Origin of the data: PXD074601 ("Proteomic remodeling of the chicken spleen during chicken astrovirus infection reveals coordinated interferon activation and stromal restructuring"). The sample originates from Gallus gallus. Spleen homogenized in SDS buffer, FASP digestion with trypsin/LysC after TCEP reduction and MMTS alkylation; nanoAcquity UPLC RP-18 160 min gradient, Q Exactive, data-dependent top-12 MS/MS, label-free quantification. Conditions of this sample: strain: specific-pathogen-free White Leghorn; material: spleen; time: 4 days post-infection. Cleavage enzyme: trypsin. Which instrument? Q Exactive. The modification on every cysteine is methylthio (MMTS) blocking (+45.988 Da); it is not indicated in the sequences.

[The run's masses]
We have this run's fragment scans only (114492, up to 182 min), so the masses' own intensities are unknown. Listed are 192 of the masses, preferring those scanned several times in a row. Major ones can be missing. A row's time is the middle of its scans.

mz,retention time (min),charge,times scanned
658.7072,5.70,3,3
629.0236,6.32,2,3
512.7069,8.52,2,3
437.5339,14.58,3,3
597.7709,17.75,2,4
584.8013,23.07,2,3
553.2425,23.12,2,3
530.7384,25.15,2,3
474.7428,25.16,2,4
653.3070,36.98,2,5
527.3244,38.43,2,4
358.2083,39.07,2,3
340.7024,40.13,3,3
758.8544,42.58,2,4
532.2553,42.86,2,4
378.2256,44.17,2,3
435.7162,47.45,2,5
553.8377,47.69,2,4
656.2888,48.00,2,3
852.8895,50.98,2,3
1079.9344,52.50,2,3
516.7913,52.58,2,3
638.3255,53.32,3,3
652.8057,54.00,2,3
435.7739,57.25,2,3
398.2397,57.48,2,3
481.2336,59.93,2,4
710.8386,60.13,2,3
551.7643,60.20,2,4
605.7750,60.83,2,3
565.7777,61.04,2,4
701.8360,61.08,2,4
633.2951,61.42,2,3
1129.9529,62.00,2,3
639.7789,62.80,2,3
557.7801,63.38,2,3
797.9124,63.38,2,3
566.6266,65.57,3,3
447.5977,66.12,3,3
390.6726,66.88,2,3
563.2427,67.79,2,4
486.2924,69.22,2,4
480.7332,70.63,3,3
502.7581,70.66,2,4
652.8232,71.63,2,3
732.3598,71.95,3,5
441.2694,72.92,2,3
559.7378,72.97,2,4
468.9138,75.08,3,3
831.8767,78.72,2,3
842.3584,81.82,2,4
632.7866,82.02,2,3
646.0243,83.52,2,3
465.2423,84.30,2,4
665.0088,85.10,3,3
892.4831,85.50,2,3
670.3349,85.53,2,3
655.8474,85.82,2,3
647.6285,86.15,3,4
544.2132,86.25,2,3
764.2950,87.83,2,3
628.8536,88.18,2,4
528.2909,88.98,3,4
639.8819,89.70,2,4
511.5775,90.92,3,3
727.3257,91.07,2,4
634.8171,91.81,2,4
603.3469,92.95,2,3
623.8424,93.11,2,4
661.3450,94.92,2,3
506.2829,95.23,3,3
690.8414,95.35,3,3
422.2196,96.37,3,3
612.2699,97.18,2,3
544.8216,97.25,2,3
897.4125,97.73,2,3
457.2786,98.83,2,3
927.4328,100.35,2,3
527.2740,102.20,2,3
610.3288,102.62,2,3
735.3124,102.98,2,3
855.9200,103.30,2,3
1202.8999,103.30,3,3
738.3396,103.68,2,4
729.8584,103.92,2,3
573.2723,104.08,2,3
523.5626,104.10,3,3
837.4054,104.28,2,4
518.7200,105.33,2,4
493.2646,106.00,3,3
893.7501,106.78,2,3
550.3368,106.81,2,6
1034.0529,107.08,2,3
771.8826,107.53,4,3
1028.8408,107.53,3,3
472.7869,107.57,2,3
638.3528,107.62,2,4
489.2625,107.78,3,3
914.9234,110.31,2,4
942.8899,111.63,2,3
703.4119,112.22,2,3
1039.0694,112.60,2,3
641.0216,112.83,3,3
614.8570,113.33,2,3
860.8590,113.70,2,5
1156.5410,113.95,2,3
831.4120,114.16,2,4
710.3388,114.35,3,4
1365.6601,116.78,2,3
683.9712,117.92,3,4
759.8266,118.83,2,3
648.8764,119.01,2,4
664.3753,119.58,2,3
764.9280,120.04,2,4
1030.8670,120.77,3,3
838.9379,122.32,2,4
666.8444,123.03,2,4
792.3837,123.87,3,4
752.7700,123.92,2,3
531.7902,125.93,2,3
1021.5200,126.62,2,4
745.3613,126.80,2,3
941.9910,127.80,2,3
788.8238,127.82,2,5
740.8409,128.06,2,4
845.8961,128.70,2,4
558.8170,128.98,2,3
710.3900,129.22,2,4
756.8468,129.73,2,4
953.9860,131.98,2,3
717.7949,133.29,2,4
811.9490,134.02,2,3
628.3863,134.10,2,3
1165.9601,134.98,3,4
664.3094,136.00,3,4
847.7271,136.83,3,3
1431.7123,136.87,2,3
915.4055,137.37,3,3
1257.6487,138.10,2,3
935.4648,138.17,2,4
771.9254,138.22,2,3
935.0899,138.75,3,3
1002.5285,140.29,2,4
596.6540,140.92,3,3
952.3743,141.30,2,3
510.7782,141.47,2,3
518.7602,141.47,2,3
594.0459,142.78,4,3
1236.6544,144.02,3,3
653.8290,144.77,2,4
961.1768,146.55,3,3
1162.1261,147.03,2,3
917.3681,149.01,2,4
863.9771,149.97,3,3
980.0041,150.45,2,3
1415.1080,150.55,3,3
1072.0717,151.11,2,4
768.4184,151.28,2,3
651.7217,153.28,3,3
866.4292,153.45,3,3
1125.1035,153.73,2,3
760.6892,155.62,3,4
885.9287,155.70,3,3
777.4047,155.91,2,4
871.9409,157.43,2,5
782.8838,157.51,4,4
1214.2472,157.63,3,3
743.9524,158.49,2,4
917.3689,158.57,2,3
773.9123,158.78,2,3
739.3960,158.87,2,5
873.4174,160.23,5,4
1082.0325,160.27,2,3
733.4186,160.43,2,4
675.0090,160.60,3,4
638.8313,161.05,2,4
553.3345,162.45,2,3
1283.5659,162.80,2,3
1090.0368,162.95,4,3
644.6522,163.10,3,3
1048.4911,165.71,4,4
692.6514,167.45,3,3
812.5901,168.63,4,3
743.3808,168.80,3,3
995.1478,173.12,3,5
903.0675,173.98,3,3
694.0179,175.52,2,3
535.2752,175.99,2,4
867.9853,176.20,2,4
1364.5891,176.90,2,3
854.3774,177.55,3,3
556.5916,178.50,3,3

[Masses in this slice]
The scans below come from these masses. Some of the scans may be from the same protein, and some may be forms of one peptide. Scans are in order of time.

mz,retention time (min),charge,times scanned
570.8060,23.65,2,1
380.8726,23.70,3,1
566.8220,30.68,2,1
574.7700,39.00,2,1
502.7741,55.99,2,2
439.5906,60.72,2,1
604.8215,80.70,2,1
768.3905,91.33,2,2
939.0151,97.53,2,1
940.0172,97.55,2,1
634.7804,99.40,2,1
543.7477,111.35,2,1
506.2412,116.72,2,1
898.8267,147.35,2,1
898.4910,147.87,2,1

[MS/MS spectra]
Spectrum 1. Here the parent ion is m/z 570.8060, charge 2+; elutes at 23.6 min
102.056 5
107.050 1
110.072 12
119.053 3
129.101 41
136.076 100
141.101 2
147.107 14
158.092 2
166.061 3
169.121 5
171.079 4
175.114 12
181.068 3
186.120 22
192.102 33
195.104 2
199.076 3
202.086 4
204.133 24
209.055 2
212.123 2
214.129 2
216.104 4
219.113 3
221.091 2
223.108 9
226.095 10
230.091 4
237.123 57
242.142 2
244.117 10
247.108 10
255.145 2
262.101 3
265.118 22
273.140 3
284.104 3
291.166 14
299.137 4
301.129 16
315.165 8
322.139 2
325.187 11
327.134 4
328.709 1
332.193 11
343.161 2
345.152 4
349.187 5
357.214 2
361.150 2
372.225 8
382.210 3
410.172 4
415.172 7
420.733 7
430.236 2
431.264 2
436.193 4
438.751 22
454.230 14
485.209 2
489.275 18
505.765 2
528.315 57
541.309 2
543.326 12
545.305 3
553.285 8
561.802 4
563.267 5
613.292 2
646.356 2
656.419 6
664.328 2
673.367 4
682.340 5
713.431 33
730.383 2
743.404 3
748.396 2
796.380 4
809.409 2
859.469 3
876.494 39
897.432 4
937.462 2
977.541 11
Interpretation: YTYGKPVQGK
Confidence: 0.99
Protein: Alpha-2-macroglobulin-like protein 1 (A2ML4, A0A8V1A5K3)
What each peak is:
204.133  y2
332.193  y3
431.264  y4
528.315  y5
656.419  y6
328.709  y6++
713.431  y7
357.214  y7++
876.494  y8
438.751  y8++
977.541  y9
489.275  y9++
265.118  b2
485.209  b4
613.292  b5
809.409  b7
937.462  b8
129.101  y1-H2O
315.165  y3-NH3
859.469  y8-NH3
430.236  y8-NH3++
247.108  b2-H2O
410.172  b3-H2O
237.123  a2
561.802  parent-H2O++
221.091  int YG
322.139  int TYG
325.187  int PVQ
349.187  int YGK
382.210  int PVQG
136.076  imm Y

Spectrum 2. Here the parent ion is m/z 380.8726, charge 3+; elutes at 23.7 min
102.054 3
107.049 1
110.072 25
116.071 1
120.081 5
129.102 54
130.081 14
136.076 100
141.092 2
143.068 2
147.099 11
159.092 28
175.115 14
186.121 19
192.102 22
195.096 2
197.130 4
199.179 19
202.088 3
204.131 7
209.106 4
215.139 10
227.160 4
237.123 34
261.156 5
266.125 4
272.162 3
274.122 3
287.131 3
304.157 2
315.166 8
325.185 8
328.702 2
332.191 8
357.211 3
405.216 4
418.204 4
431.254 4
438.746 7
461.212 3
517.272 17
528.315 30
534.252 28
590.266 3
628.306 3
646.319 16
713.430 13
Same neutral mass as scan 1, at another charge and at about the same time. The peaks in common include scan 1's y2, y3, y4, y5, y6++, y7, y7++ and y8++.
Interpretation: YTYGKPVQGK
Confidence: 0.99
Protein: Alpha-2-macroglobulin-like protein 1 (A2ML4, A0A8V1A5K3)
What each peak is:
204.131  y2
332.191  y3
431.254  y4
528.315  y5
328.702  y6++
713.430  y7
357.211  y7++
438.746  y8++
405.216  b7++
129.102  y1-H2O
186.121  y2-H2O
315.166  y3-NH3
237.123  a2
325.185  int PVQ
136.076  imm Y

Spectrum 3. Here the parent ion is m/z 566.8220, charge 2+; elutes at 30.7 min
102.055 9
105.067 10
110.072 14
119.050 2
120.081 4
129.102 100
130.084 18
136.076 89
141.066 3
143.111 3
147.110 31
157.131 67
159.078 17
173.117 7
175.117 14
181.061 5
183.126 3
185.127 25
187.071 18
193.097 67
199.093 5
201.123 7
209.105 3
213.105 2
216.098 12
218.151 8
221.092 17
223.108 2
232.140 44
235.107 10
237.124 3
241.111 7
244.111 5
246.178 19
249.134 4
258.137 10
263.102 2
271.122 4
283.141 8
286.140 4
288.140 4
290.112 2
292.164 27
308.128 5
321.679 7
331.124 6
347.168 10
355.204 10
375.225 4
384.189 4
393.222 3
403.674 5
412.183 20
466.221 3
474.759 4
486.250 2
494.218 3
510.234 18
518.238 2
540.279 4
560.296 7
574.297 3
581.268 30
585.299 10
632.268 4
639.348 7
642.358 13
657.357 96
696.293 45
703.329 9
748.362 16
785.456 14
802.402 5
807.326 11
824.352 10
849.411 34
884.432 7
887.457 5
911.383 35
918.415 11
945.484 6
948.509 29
Interpretation: AIYKPGQEVK
Confidence: 0.99
Protein: Alpha-2-macroglobulin-like protein 1 (A2ML4, A0A8V1A5K3)
What each peak is:
147.110  y1
246.178  y2
375.225  y3
560.296  y5
657.357  y6
785.456  y7
393.222  y7++
948.509  y8
474.759  y8++
185.127  b2
887.457  b8
129.102  y1-H2O
130.084  y1-NH3
486.250  y4-NH3
639.348  y6-H2O
157.131  a2
283.141  int PGQ
412.183  int PGQE
102.055  imm E
136.076  imm Y

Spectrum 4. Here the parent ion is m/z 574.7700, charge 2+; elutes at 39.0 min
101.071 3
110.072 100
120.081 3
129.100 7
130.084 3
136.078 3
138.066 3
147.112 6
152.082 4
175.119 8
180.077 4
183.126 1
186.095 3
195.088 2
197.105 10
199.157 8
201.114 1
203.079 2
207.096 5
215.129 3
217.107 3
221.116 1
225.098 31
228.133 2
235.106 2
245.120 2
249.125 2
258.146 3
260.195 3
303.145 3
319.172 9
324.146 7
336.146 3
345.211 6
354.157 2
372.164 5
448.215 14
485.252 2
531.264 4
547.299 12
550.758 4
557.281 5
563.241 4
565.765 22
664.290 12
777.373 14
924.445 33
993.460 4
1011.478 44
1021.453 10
Interpretation: HSFLTDESGR
Confidence: 0.99
Protein: Alpha-2-macroglobulin-like protein 1 (A2ML4, A0A8V1A5K3)
What each peak is:
175.119  y1
319.172  y3
448.215  y4
563.241  y5
664.290  y6
777.373  y7
924.445  y8
1011.478  y9
225.098  b2
372.164  b3
485.252  b4
993.460  y9-H2O
354.157  b3-H2O
197.105  a2
565.765  parent-H2O++
235.106  int SF
110.072  imm H
120.081  imm F

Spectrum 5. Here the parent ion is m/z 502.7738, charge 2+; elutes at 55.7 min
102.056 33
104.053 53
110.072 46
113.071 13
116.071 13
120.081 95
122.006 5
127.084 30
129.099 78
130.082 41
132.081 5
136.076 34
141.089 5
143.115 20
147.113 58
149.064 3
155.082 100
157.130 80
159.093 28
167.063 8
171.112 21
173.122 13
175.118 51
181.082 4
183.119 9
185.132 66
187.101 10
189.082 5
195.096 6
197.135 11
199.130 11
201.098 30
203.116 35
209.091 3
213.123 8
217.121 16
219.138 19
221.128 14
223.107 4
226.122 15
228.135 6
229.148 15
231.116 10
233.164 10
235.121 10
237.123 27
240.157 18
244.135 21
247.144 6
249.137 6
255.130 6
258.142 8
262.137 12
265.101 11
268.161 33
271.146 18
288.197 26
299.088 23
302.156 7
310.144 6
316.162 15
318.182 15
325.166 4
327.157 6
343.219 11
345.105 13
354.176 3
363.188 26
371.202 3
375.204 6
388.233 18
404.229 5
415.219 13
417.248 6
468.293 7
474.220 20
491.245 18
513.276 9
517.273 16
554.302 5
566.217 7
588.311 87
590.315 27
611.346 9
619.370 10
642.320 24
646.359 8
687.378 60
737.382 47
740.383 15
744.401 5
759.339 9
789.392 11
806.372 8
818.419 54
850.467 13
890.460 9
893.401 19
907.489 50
Interpretation: PGIFVQTDK
Confidence: 0.99
Protein: Alpha-2-macroglobulin-like protein 1 (A2ML4, A0A8V1A5K3)
What each peak is:
147.113  y1
262.137  y2
363.188  y3
491.245  y4
590.315  y5
737.382  y6
850.467  y7
907.489  y8
155.082  b2
474.220  y4-NH3
237.123  y4-H2O++
890.460  y8-NH3
127.084  a2
318.182  int GIF
375.204  int FVQ
417.248  int GIFV
120.081  imm F

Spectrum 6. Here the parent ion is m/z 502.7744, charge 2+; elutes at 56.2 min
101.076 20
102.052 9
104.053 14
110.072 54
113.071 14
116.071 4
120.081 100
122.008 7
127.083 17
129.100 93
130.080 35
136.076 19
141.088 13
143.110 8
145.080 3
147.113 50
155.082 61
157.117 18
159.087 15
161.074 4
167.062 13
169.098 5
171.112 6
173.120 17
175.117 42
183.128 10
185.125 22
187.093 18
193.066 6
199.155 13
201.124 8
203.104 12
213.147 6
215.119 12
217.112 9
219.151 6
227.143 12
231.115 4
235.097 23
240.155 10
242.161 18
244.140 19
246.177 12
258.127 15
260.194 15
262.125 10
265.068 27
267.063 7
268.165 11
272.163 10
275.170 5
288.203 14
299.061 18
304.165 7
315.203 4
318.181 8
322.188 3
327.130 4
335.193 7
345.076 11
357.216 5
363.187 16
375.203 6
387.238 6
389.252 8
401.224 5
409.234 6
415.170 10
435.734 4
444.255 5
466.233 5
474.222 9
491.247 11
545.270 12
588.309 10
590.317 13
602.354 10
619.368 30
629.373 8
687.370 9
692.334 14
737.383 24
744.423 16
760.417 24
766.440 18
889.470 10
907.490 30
The same precursor as scan 5. Recurring here: that scan's b2, y1, y3, y4, y5, y6 and y8.
Interpretation: PGIFVQTDK
Confidence: 0.99
Protein: Alpha-2-macroglobulin-like protein 1 (A2ML4, A0A8V1A5K3)
What each peak is:
147.113  y1
363.187  y3
491.247  y4
590.317  y5
737.383  y6
907.490  y8
155.082  b2
268.165  b3
474.222  y4-NH3
889.470  y8-H2O
318.181  int GIF
375.203  int FVQ
120.081  imm F

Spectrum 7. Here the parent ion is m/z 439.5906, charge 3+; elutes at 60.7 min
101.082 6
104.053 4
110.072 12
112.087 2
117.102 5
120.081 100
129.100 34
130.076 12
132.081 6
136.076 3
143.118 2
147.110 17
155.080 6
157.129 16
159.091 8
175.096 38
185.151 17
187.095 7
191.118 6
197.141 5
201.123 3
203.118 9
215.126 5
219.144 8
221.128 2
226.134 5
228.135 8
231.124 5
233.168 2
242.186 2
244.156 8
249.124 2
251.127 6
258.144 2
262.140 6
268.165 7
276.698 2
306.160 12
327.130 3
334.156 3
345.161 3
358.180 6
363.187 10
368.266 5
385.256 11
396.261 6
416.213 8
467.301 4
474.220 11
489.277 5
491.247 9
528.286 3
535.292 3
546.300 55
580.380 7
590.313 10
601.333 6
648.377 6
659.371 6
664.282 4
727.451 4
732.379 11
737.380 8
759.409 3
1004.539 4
Relative to scan 6, this peptide measures about 312.22 Da heavier. Shared peaks include scan 6's y1, y3, y4, y5 and y6. Moved by the same mass: scan 6's b2 to 467.301 (b5 here), b3 to 580.380 (b6 here).
Interpretation: ALKPGIFVQTDK
Confidence: 0.99
Protein: Alpha-2-macroglobulin-like protein 1 (A2ML4, A0A8V1A5K3)
What each peak is:
147.110  y1
262.140  y2
363.187  y3
491.247  y4
590.313  y5
737.380  y6
1004.539  y9
467.301  b5
580.380  b6
727.451  b7
474.220  y4-NH3
268.165  int PGI
396.261  int LKPG
120.081  imm F

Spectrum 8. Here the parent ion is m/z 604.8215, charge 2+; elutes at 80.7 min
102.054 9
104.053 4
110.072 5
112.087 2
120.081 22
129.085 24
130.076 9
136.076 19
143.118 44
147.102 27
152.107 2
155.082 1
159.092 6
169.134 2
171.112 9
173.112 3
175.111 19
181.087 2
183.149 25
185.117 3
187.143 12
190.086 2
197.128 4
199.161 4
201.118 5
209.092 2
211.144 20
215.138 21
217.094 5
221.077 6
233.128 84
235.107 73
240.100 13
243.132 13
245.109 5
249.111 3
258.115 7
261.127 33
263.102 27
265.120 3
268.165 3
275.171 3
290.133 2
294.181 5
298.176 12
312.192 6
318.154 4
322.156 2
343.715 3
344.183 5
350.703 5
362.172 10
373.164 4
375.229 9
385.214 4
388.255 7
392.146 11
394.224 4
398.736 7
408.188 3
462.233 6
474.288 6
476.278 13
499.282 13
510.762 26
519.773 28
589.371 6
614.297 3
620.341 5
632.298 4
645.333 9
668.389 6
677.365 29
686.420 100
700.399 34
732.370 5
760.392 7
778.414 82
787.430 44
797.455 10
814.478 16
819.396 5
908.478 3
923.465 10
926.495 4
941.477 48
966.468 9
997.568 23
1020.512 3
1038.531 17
Interpretation: GLPYTGTMQLK
Confidence: 0.99
Protein: Alpha-2-macroglobulin-like protein 1 (A2ML4, A0A8V1A5K3)
What each peak is:
388.255  y3
620.341  y5
677.365  y6
778.414  y7
941.477  y8
1038.531  y9
519.773  y9++
171.112  b2
268.165  b3
923.465  y8-H2O
462.233  y8-H2O++
1020.512  y9-H2O
510.762  y9-H2O++
143.118  a2
362.172  int PYT
104.053  imm M
136.076  imm Y
Likely co-fragmented peptide: LEFSSPSWQK [z=2] - b2 243.132, y2 275.171, y5 645.333, y6 732.370, y7 819.396, y8 966.468

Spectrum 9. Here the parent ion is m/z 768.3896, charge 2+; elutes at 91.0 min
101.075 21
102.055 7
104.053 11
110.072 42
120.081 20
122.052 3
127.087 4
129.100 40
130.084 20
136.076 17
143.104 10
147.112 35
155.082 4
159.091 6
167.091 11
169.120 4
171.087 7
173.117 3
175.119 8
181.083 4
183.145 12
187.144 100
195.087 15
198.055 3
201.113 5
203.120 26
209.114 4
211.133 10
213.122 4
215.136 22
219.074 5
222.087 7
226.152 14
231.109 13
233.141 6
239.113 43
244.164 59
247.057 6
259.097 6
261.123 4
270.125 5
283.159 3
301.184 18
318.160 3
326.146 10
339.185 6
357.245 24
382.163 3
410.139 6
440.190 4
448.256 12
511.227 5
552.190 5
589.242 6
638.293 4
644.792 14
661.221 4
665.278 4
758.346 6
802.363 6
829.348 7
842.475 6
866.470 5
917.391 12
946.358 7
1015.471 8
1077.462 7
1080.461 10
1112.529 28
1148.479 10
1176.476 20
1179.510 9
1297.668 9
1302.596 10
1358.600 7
Interpretation: THSFSVEEYVLPK
Confidence: 0.99
Protein: Alpha-2-macroglobulin-like protein 1 (A2ML4, A0A8V1A5K3)
What each peak is:
147.112  y1
244.164  y2
357.245  y3
1297.668  y11
239.113  b2
326.146  b3
917.391  b8
1080.461  b9
1179.510  b10
129.100  y1-H2O
226.152  y2-H2O
102.055  imm E
110.072  imm H
120.081  imm F
136.076  imm Y

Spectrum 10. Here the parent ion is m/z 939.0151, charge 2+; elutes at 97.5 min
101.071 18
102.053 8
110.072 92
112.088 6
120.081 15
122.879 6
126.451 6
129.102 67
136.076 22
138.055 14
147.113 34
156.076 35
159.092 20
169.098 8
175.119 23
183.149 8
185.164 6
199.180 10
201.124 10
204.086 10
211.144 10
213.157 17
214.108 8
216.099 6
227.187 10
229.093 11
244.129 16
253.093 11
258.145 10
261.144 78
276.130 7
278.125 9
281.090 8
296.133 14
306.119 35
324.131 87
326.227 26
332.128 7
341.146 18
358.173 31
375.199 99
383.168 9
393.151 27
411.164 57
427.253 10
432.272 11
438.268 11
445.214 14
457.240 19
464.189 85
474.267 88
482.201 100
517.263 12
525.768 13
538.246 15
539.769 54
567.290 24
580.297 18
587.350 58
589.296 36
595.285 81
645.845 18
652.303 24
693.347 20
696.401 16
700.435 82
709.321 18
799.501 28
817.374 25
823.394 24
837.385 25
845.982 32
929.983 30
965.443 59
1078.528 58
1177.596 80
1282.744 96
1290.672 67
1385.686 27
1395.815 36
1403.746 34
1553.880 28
Interpretation: ADHSALGGQQLVLLVNNK
Confidence: 0.99
Protein: Alpha-2-macroglobulin-like protein 1 (A2ML4, A0A8V1A5K3)
What each peak is:
147.113  y1
375.199  y3
474.267  y4
587.350  y5
700.435  y6
799.501  y7
1282.744  y12
1395.815  y13
1553.880  y15
845.982  y16++
324.131  b3
411.164  b4
482.201  b5
595.285  b6
652.303  b7
709.321  b8
837.385  b9
965.443  b10
1078.528  b11
539.769  b11++
1177.596  b12
589.296  b12++
1290.672  b13
645.845  b13++
1403.746  b14
129.102  y1-H2O
244.129  y2-NH3
358.173  y3-NH3
457.240  y4-NH3
306.119  b3-H2O
393.151  b4-H2O
464.189  b5-H2O
580.297  b12-H2O++
296.133  a3
383.168  a4
567.290  a6
229.093  int NN
253.093  int DH
101.071  imm Q
110.072  imm H

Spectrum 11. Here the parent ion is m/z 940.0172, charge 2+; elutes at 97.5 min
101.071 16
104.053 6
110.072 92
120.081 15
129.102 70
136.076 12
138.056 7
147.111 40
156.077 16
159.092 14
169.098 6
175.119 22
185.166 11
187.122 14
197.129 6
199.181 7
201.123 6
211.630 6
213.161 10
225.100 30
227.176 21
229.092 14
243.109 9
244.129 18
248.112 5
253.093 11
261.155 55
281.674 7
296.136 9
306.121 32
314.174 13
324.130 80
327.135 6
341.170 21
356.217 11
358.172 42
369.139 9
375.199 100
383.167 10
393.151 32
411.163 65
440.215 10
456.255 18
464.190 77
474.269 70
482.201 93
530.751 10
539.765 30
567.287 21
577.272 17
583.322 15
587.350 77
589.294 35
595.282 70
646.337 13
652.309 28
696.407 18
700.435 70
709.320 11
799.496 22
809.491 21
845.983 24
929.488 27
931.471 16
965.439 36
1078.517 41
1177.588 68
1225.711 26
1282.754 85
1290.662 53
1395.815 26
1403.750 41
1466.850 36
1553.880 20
Interpretation: ADHSALGGQQLVLLVNNK picked at isotope +2
Confidence: 0.99
Protein: Alpha-2-macroglobulin-like protein 1 (A2ML4, A0A8V1A5K3)
What each peak is:
147.111  y1
261.155  y2
375.199  y3
474.269  y4
587.350  y5
700.435  y6
799.496  y7
1225.711  y11
1282.754  y12
1395.815  y13
1466.850  y14
1553.880  y15
845.983  y16++
324.130  b3
411.163  b4
482.201  b5
595.282  b6
652.309  b7
709.320  b8
965.439  b10
1078.517  b11
539.765  b11++
1177.588  b12
589.294  b12++
1290.662  b13
1403.750  b14
129.102  y1-H2O
244.129  y2-NH3
358.172  y3-NH3
456.255  y4-H2O
306.121  b3-H2O
393.151  b4-H2O
464.190  b5-H2O
577.272  b6-H2O
296.136  a3
383.167  a4
567.287  a6
185.166  int LV-CO
199.181  int LL-CO
213.161  int LV
227.176  int LL
229.092  int NN
243.109  int GGQ
253.093  int DH
101.071  imm Q
110.072  imm H

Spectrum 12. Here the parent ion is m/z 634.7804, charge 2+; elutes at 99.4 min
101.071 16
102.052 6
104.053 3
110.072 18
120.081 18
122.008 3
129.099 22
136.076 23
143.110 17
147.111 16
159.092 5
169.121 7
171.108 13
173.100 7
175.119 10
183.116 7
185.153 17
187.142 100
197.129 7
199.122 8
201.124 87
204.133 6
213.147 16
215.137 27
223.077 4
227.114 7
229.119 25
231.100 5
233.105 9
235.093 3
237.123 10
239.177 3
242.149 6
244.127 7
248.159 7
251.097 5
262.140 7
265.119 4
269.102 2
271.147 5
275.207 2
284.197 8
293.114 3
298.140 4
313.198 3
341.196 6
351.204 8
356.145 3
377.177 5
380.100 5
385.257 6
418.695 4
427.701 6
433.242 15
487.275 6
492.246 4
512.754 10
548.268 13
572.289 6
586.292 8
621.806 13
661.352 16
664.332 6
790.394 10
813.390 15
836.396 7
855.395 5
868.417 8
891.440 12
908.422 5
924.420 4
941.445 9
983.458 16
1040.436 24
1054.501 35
Interpretation: DICTEIDGQTK
Confidence: 0.99
Protein: Alpha-2-macroglobulin-like protein 1 (A2ML4, A0A8V1A5K3)
What each peak is:
147.111  y1
248.159  y2
433.242  y4
548.268  y5
661.352  y6
790.394  y7
891.440  y8
1040.436  y9
229.119  b2
201.124  a2
101.071  imm Q
Likely co-fragmented peptide: TIADGFTAMVDK [z=2] - b2 215.137, y2 262.140, y4 492.246, y6 664.332, y8 868.417, b9 908.422

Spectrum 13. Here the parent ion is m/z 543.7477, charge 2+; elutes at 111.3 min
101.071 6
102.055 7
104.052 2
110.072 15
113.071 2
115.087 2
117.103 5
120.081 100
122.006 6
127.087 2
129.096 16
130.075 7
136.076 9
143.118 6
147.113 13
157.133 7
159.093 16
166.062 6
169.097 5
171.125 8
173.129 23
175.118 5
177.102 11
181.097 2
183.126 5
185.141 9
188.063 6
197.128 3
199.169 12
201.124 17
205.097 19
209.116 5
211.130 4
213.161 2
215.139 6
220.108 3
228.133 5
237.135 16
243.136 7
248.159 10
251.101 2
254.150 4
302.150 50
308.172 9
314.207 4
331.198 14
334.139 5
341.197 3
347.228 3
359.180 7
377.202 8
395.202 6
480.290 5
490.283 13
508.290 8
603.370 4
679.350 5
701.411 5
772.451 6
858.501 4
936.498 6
Interpretation: VHASLCQPW
Confidence: 0.99
Protein: Alpha-2-macroglobulin-like protein 1 (A2ML4, A0A8V1A5K3)
What each peak is:
205.097  y1
302.150  y2
237.135  b2
308.172  b3
395.202  b4
508.290  b5
490.283  b5-H2O
480.290  a5
101.071  imm Q
110.072  imm H
159.093  imm W

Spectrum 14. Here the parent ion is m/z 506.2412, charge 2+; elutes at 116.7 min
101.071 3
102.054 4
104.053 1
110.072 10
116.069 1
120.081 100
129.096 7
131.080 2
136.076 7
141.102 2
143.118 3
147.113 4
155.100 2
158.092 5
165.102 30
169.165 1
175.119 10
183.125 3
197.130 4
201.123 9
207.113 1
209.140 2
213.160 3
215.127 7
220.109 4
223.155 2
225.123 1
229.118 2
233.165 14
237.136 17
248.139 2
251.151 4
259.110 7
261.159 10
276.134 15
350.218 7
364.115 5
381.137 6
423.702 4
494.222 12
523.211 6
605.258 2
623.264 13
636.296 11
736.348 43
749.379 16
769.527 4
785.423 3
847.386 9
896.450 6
Interpretation: FQLEICGR
Confidence: 0.99
Protein: Alpha-2-macroglobulin-like protein 1 (A2ML4, A0A8V1A5K3)
What each peak is:
175.119  y1
381.137  y3
494.222  y4
623.264  y5
736.348  y6
276.134  b2
158.092  y1-NH3
605.258  y5-H2O
847.386  y7-NH3
423.702  y7-H2O++
259.110  b2-NH3
248.139  a2
101.071  imm Q
102.054  imm E
120.081  imm F

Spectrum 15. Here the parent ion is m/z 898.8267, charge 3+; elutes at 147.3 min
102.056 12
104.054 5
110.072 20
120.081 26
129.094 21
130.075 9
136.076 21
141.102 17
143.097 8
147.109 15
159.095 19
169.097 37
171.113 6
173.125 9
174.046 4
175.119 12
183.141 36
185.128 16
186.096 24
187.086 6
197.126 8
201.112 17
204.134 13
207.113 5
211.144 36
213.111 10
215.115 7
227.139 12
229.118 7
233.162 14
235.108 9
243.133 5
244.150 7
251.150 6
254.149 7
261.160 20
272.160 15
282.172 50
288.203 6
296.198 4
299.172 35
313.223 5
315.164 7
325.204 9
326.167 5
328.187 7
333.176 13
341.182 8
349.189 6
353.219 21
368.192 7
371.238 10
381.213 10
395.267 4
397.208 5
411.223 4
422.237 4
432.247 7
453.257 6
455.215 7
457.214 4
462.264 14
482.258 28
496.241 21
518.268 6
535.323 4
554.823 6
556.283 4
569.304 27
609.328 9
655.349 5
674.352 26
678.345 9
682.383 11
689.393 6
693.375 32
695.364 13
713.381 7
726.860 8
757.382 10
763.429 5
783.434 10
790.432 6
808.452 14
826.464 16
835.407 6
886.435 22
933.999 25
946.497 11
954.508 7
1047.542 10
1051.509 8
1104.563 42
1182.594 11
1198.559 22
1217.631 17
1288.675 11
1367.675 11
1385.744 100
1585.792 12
Interpretation: QGIVDLSLPLAAEPALGTYTIHVEGK picked at isotope +2
Confidence: 0.99
Protein: Alpha-2-macroglobulin-like protein 1 (A2ML4, A0A8V1A5K3)
What each peak is:
204.134  y2
333.176  y3
432.247  y4
569.304  y5
682.383  y6
783.434  y7
946.497  y8
1047.542  y9
1104.563  y10
609.328  y11++
1288.675  y12
1385.744  y13
693.375  y13++
933.999  y18++
299.172  b3
713.381  b7
826.464  b8
315.164  y3-H2O
381.213  b4-NH3
496.241  b5-NH3
695.364  b7-H2O
808.452  b8-H2O
254.149  int LGT-H2O
272.160  int LGT
328.187  int IVD
353.219  int PLAA
395.267  int LPLA
411.223  int EPAL
482.258  int PLAAE
102.056  imm E
110.072  imm H
136.076  imm Y

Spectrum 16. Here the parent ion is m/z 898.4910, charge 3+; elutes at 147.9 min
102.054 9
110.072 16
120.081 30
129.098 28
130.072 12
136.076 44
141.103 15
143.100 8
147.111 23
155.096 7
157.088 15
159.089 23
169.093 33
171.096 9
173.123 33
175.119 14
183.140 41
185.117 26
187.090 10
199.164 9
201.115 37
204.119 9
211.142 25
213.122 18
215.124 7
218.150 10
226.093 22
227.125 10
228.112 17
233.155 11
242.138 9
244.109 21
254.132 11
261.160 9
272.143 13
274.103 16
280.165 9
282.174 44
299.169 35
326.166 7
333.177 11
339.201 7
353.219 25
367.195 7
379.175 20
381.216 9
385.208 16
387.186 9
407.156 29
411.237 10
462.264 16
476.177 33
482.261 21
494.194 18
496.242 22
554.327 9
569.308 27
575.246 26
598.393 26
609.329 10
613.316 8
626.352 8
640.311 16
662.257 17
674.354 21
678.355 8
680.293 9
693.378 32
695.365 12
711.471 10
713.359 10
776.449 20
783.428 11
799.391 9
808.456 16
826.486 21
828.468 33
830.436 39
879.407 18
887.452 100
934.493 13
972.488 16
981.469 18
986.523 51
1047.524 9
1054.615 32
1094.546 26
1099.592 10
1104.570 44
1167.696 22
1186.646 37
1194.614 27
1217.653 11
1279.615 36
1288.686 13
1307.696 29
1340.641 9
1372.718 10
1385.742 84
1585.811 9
Interpretation: QGIVDLSLPLAAEPALGTYTIHVEGK picked at isotope +1
Confidence: 0.90
Protein: Alpha-2-macroglobulin-like protein 1 (A2ML4, A0A8V1A5K3)
What each peak is:
147.111  y1
333.177  y3
569.308  y5
783.428  y7
1104.570  y10
1217.653  y11
609.329  y11++
1288.686  y12
1385.742  y13
693.378  y13++
1585.811  y15
299.169  b3
626.352  b6
1307.696  b13
381.216  b4-NH3
496.242  b5-NH3
695.365  b7-H2O
808.456  b8-H2O
339.201  int PALG
353.219  int PLAA
385.208  int GIVD
482.261  int PLAAE
102.054  imm E
110.072  imm H
136.076  imm Y

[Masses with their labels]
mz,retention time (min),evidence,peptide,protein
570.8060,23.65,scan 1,YTYGKPVQGK,A2ML4
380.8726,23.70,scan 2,YTYGKPVQGK,A2ML4
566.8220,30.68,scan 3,AIYKPGQEVK,A2ML4
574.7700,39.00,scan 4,HSFLTDESGR,A2ML4
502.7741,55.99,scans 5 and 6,PGIFVQTDK,A2ML4
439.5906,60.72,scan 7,ALKPGIFVQTDK,A2ML4
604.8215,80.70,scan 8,GLPYTGTMQLK,A2ML4
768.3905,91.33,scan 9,THSFSVEEYVLPK,A2ML4
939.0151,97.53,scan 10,ADHSALGGQQLVLLVNNK,A2ML4
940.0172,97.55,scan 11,ADHSALGGQQLVLLVNNK picked at isotope +2,A2ML4
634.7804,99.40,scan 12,DICTEIDGQTK,A2ML4
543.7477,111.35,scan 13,VHASLCQPW,A2ML4
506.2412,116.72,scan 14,FQLEICGR,A2ML4
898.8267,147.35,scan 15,QGIVDLSLPLAAEPALGTYTIHVEGK picked at isotope +2,A2ML4
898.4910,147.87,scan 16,QGIVDLSLPLAAEPALGTYTIHVEGK picked at isotope +1,A2ML4

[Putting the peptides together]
- Scans 1, 2, 3, 4, 5, 6, 7, 8, 9, 10, 11, 12, 13, 14, 15 and 16: 12 peptides of Alpha-2-macroglobulin-like protein 1 (A2ML4, A0A8V1A5K3). These scans cover residues 122-143, 183-221, 239-265, 279-289, 356-366, 368-385 and 388-397 of its 1487 residues.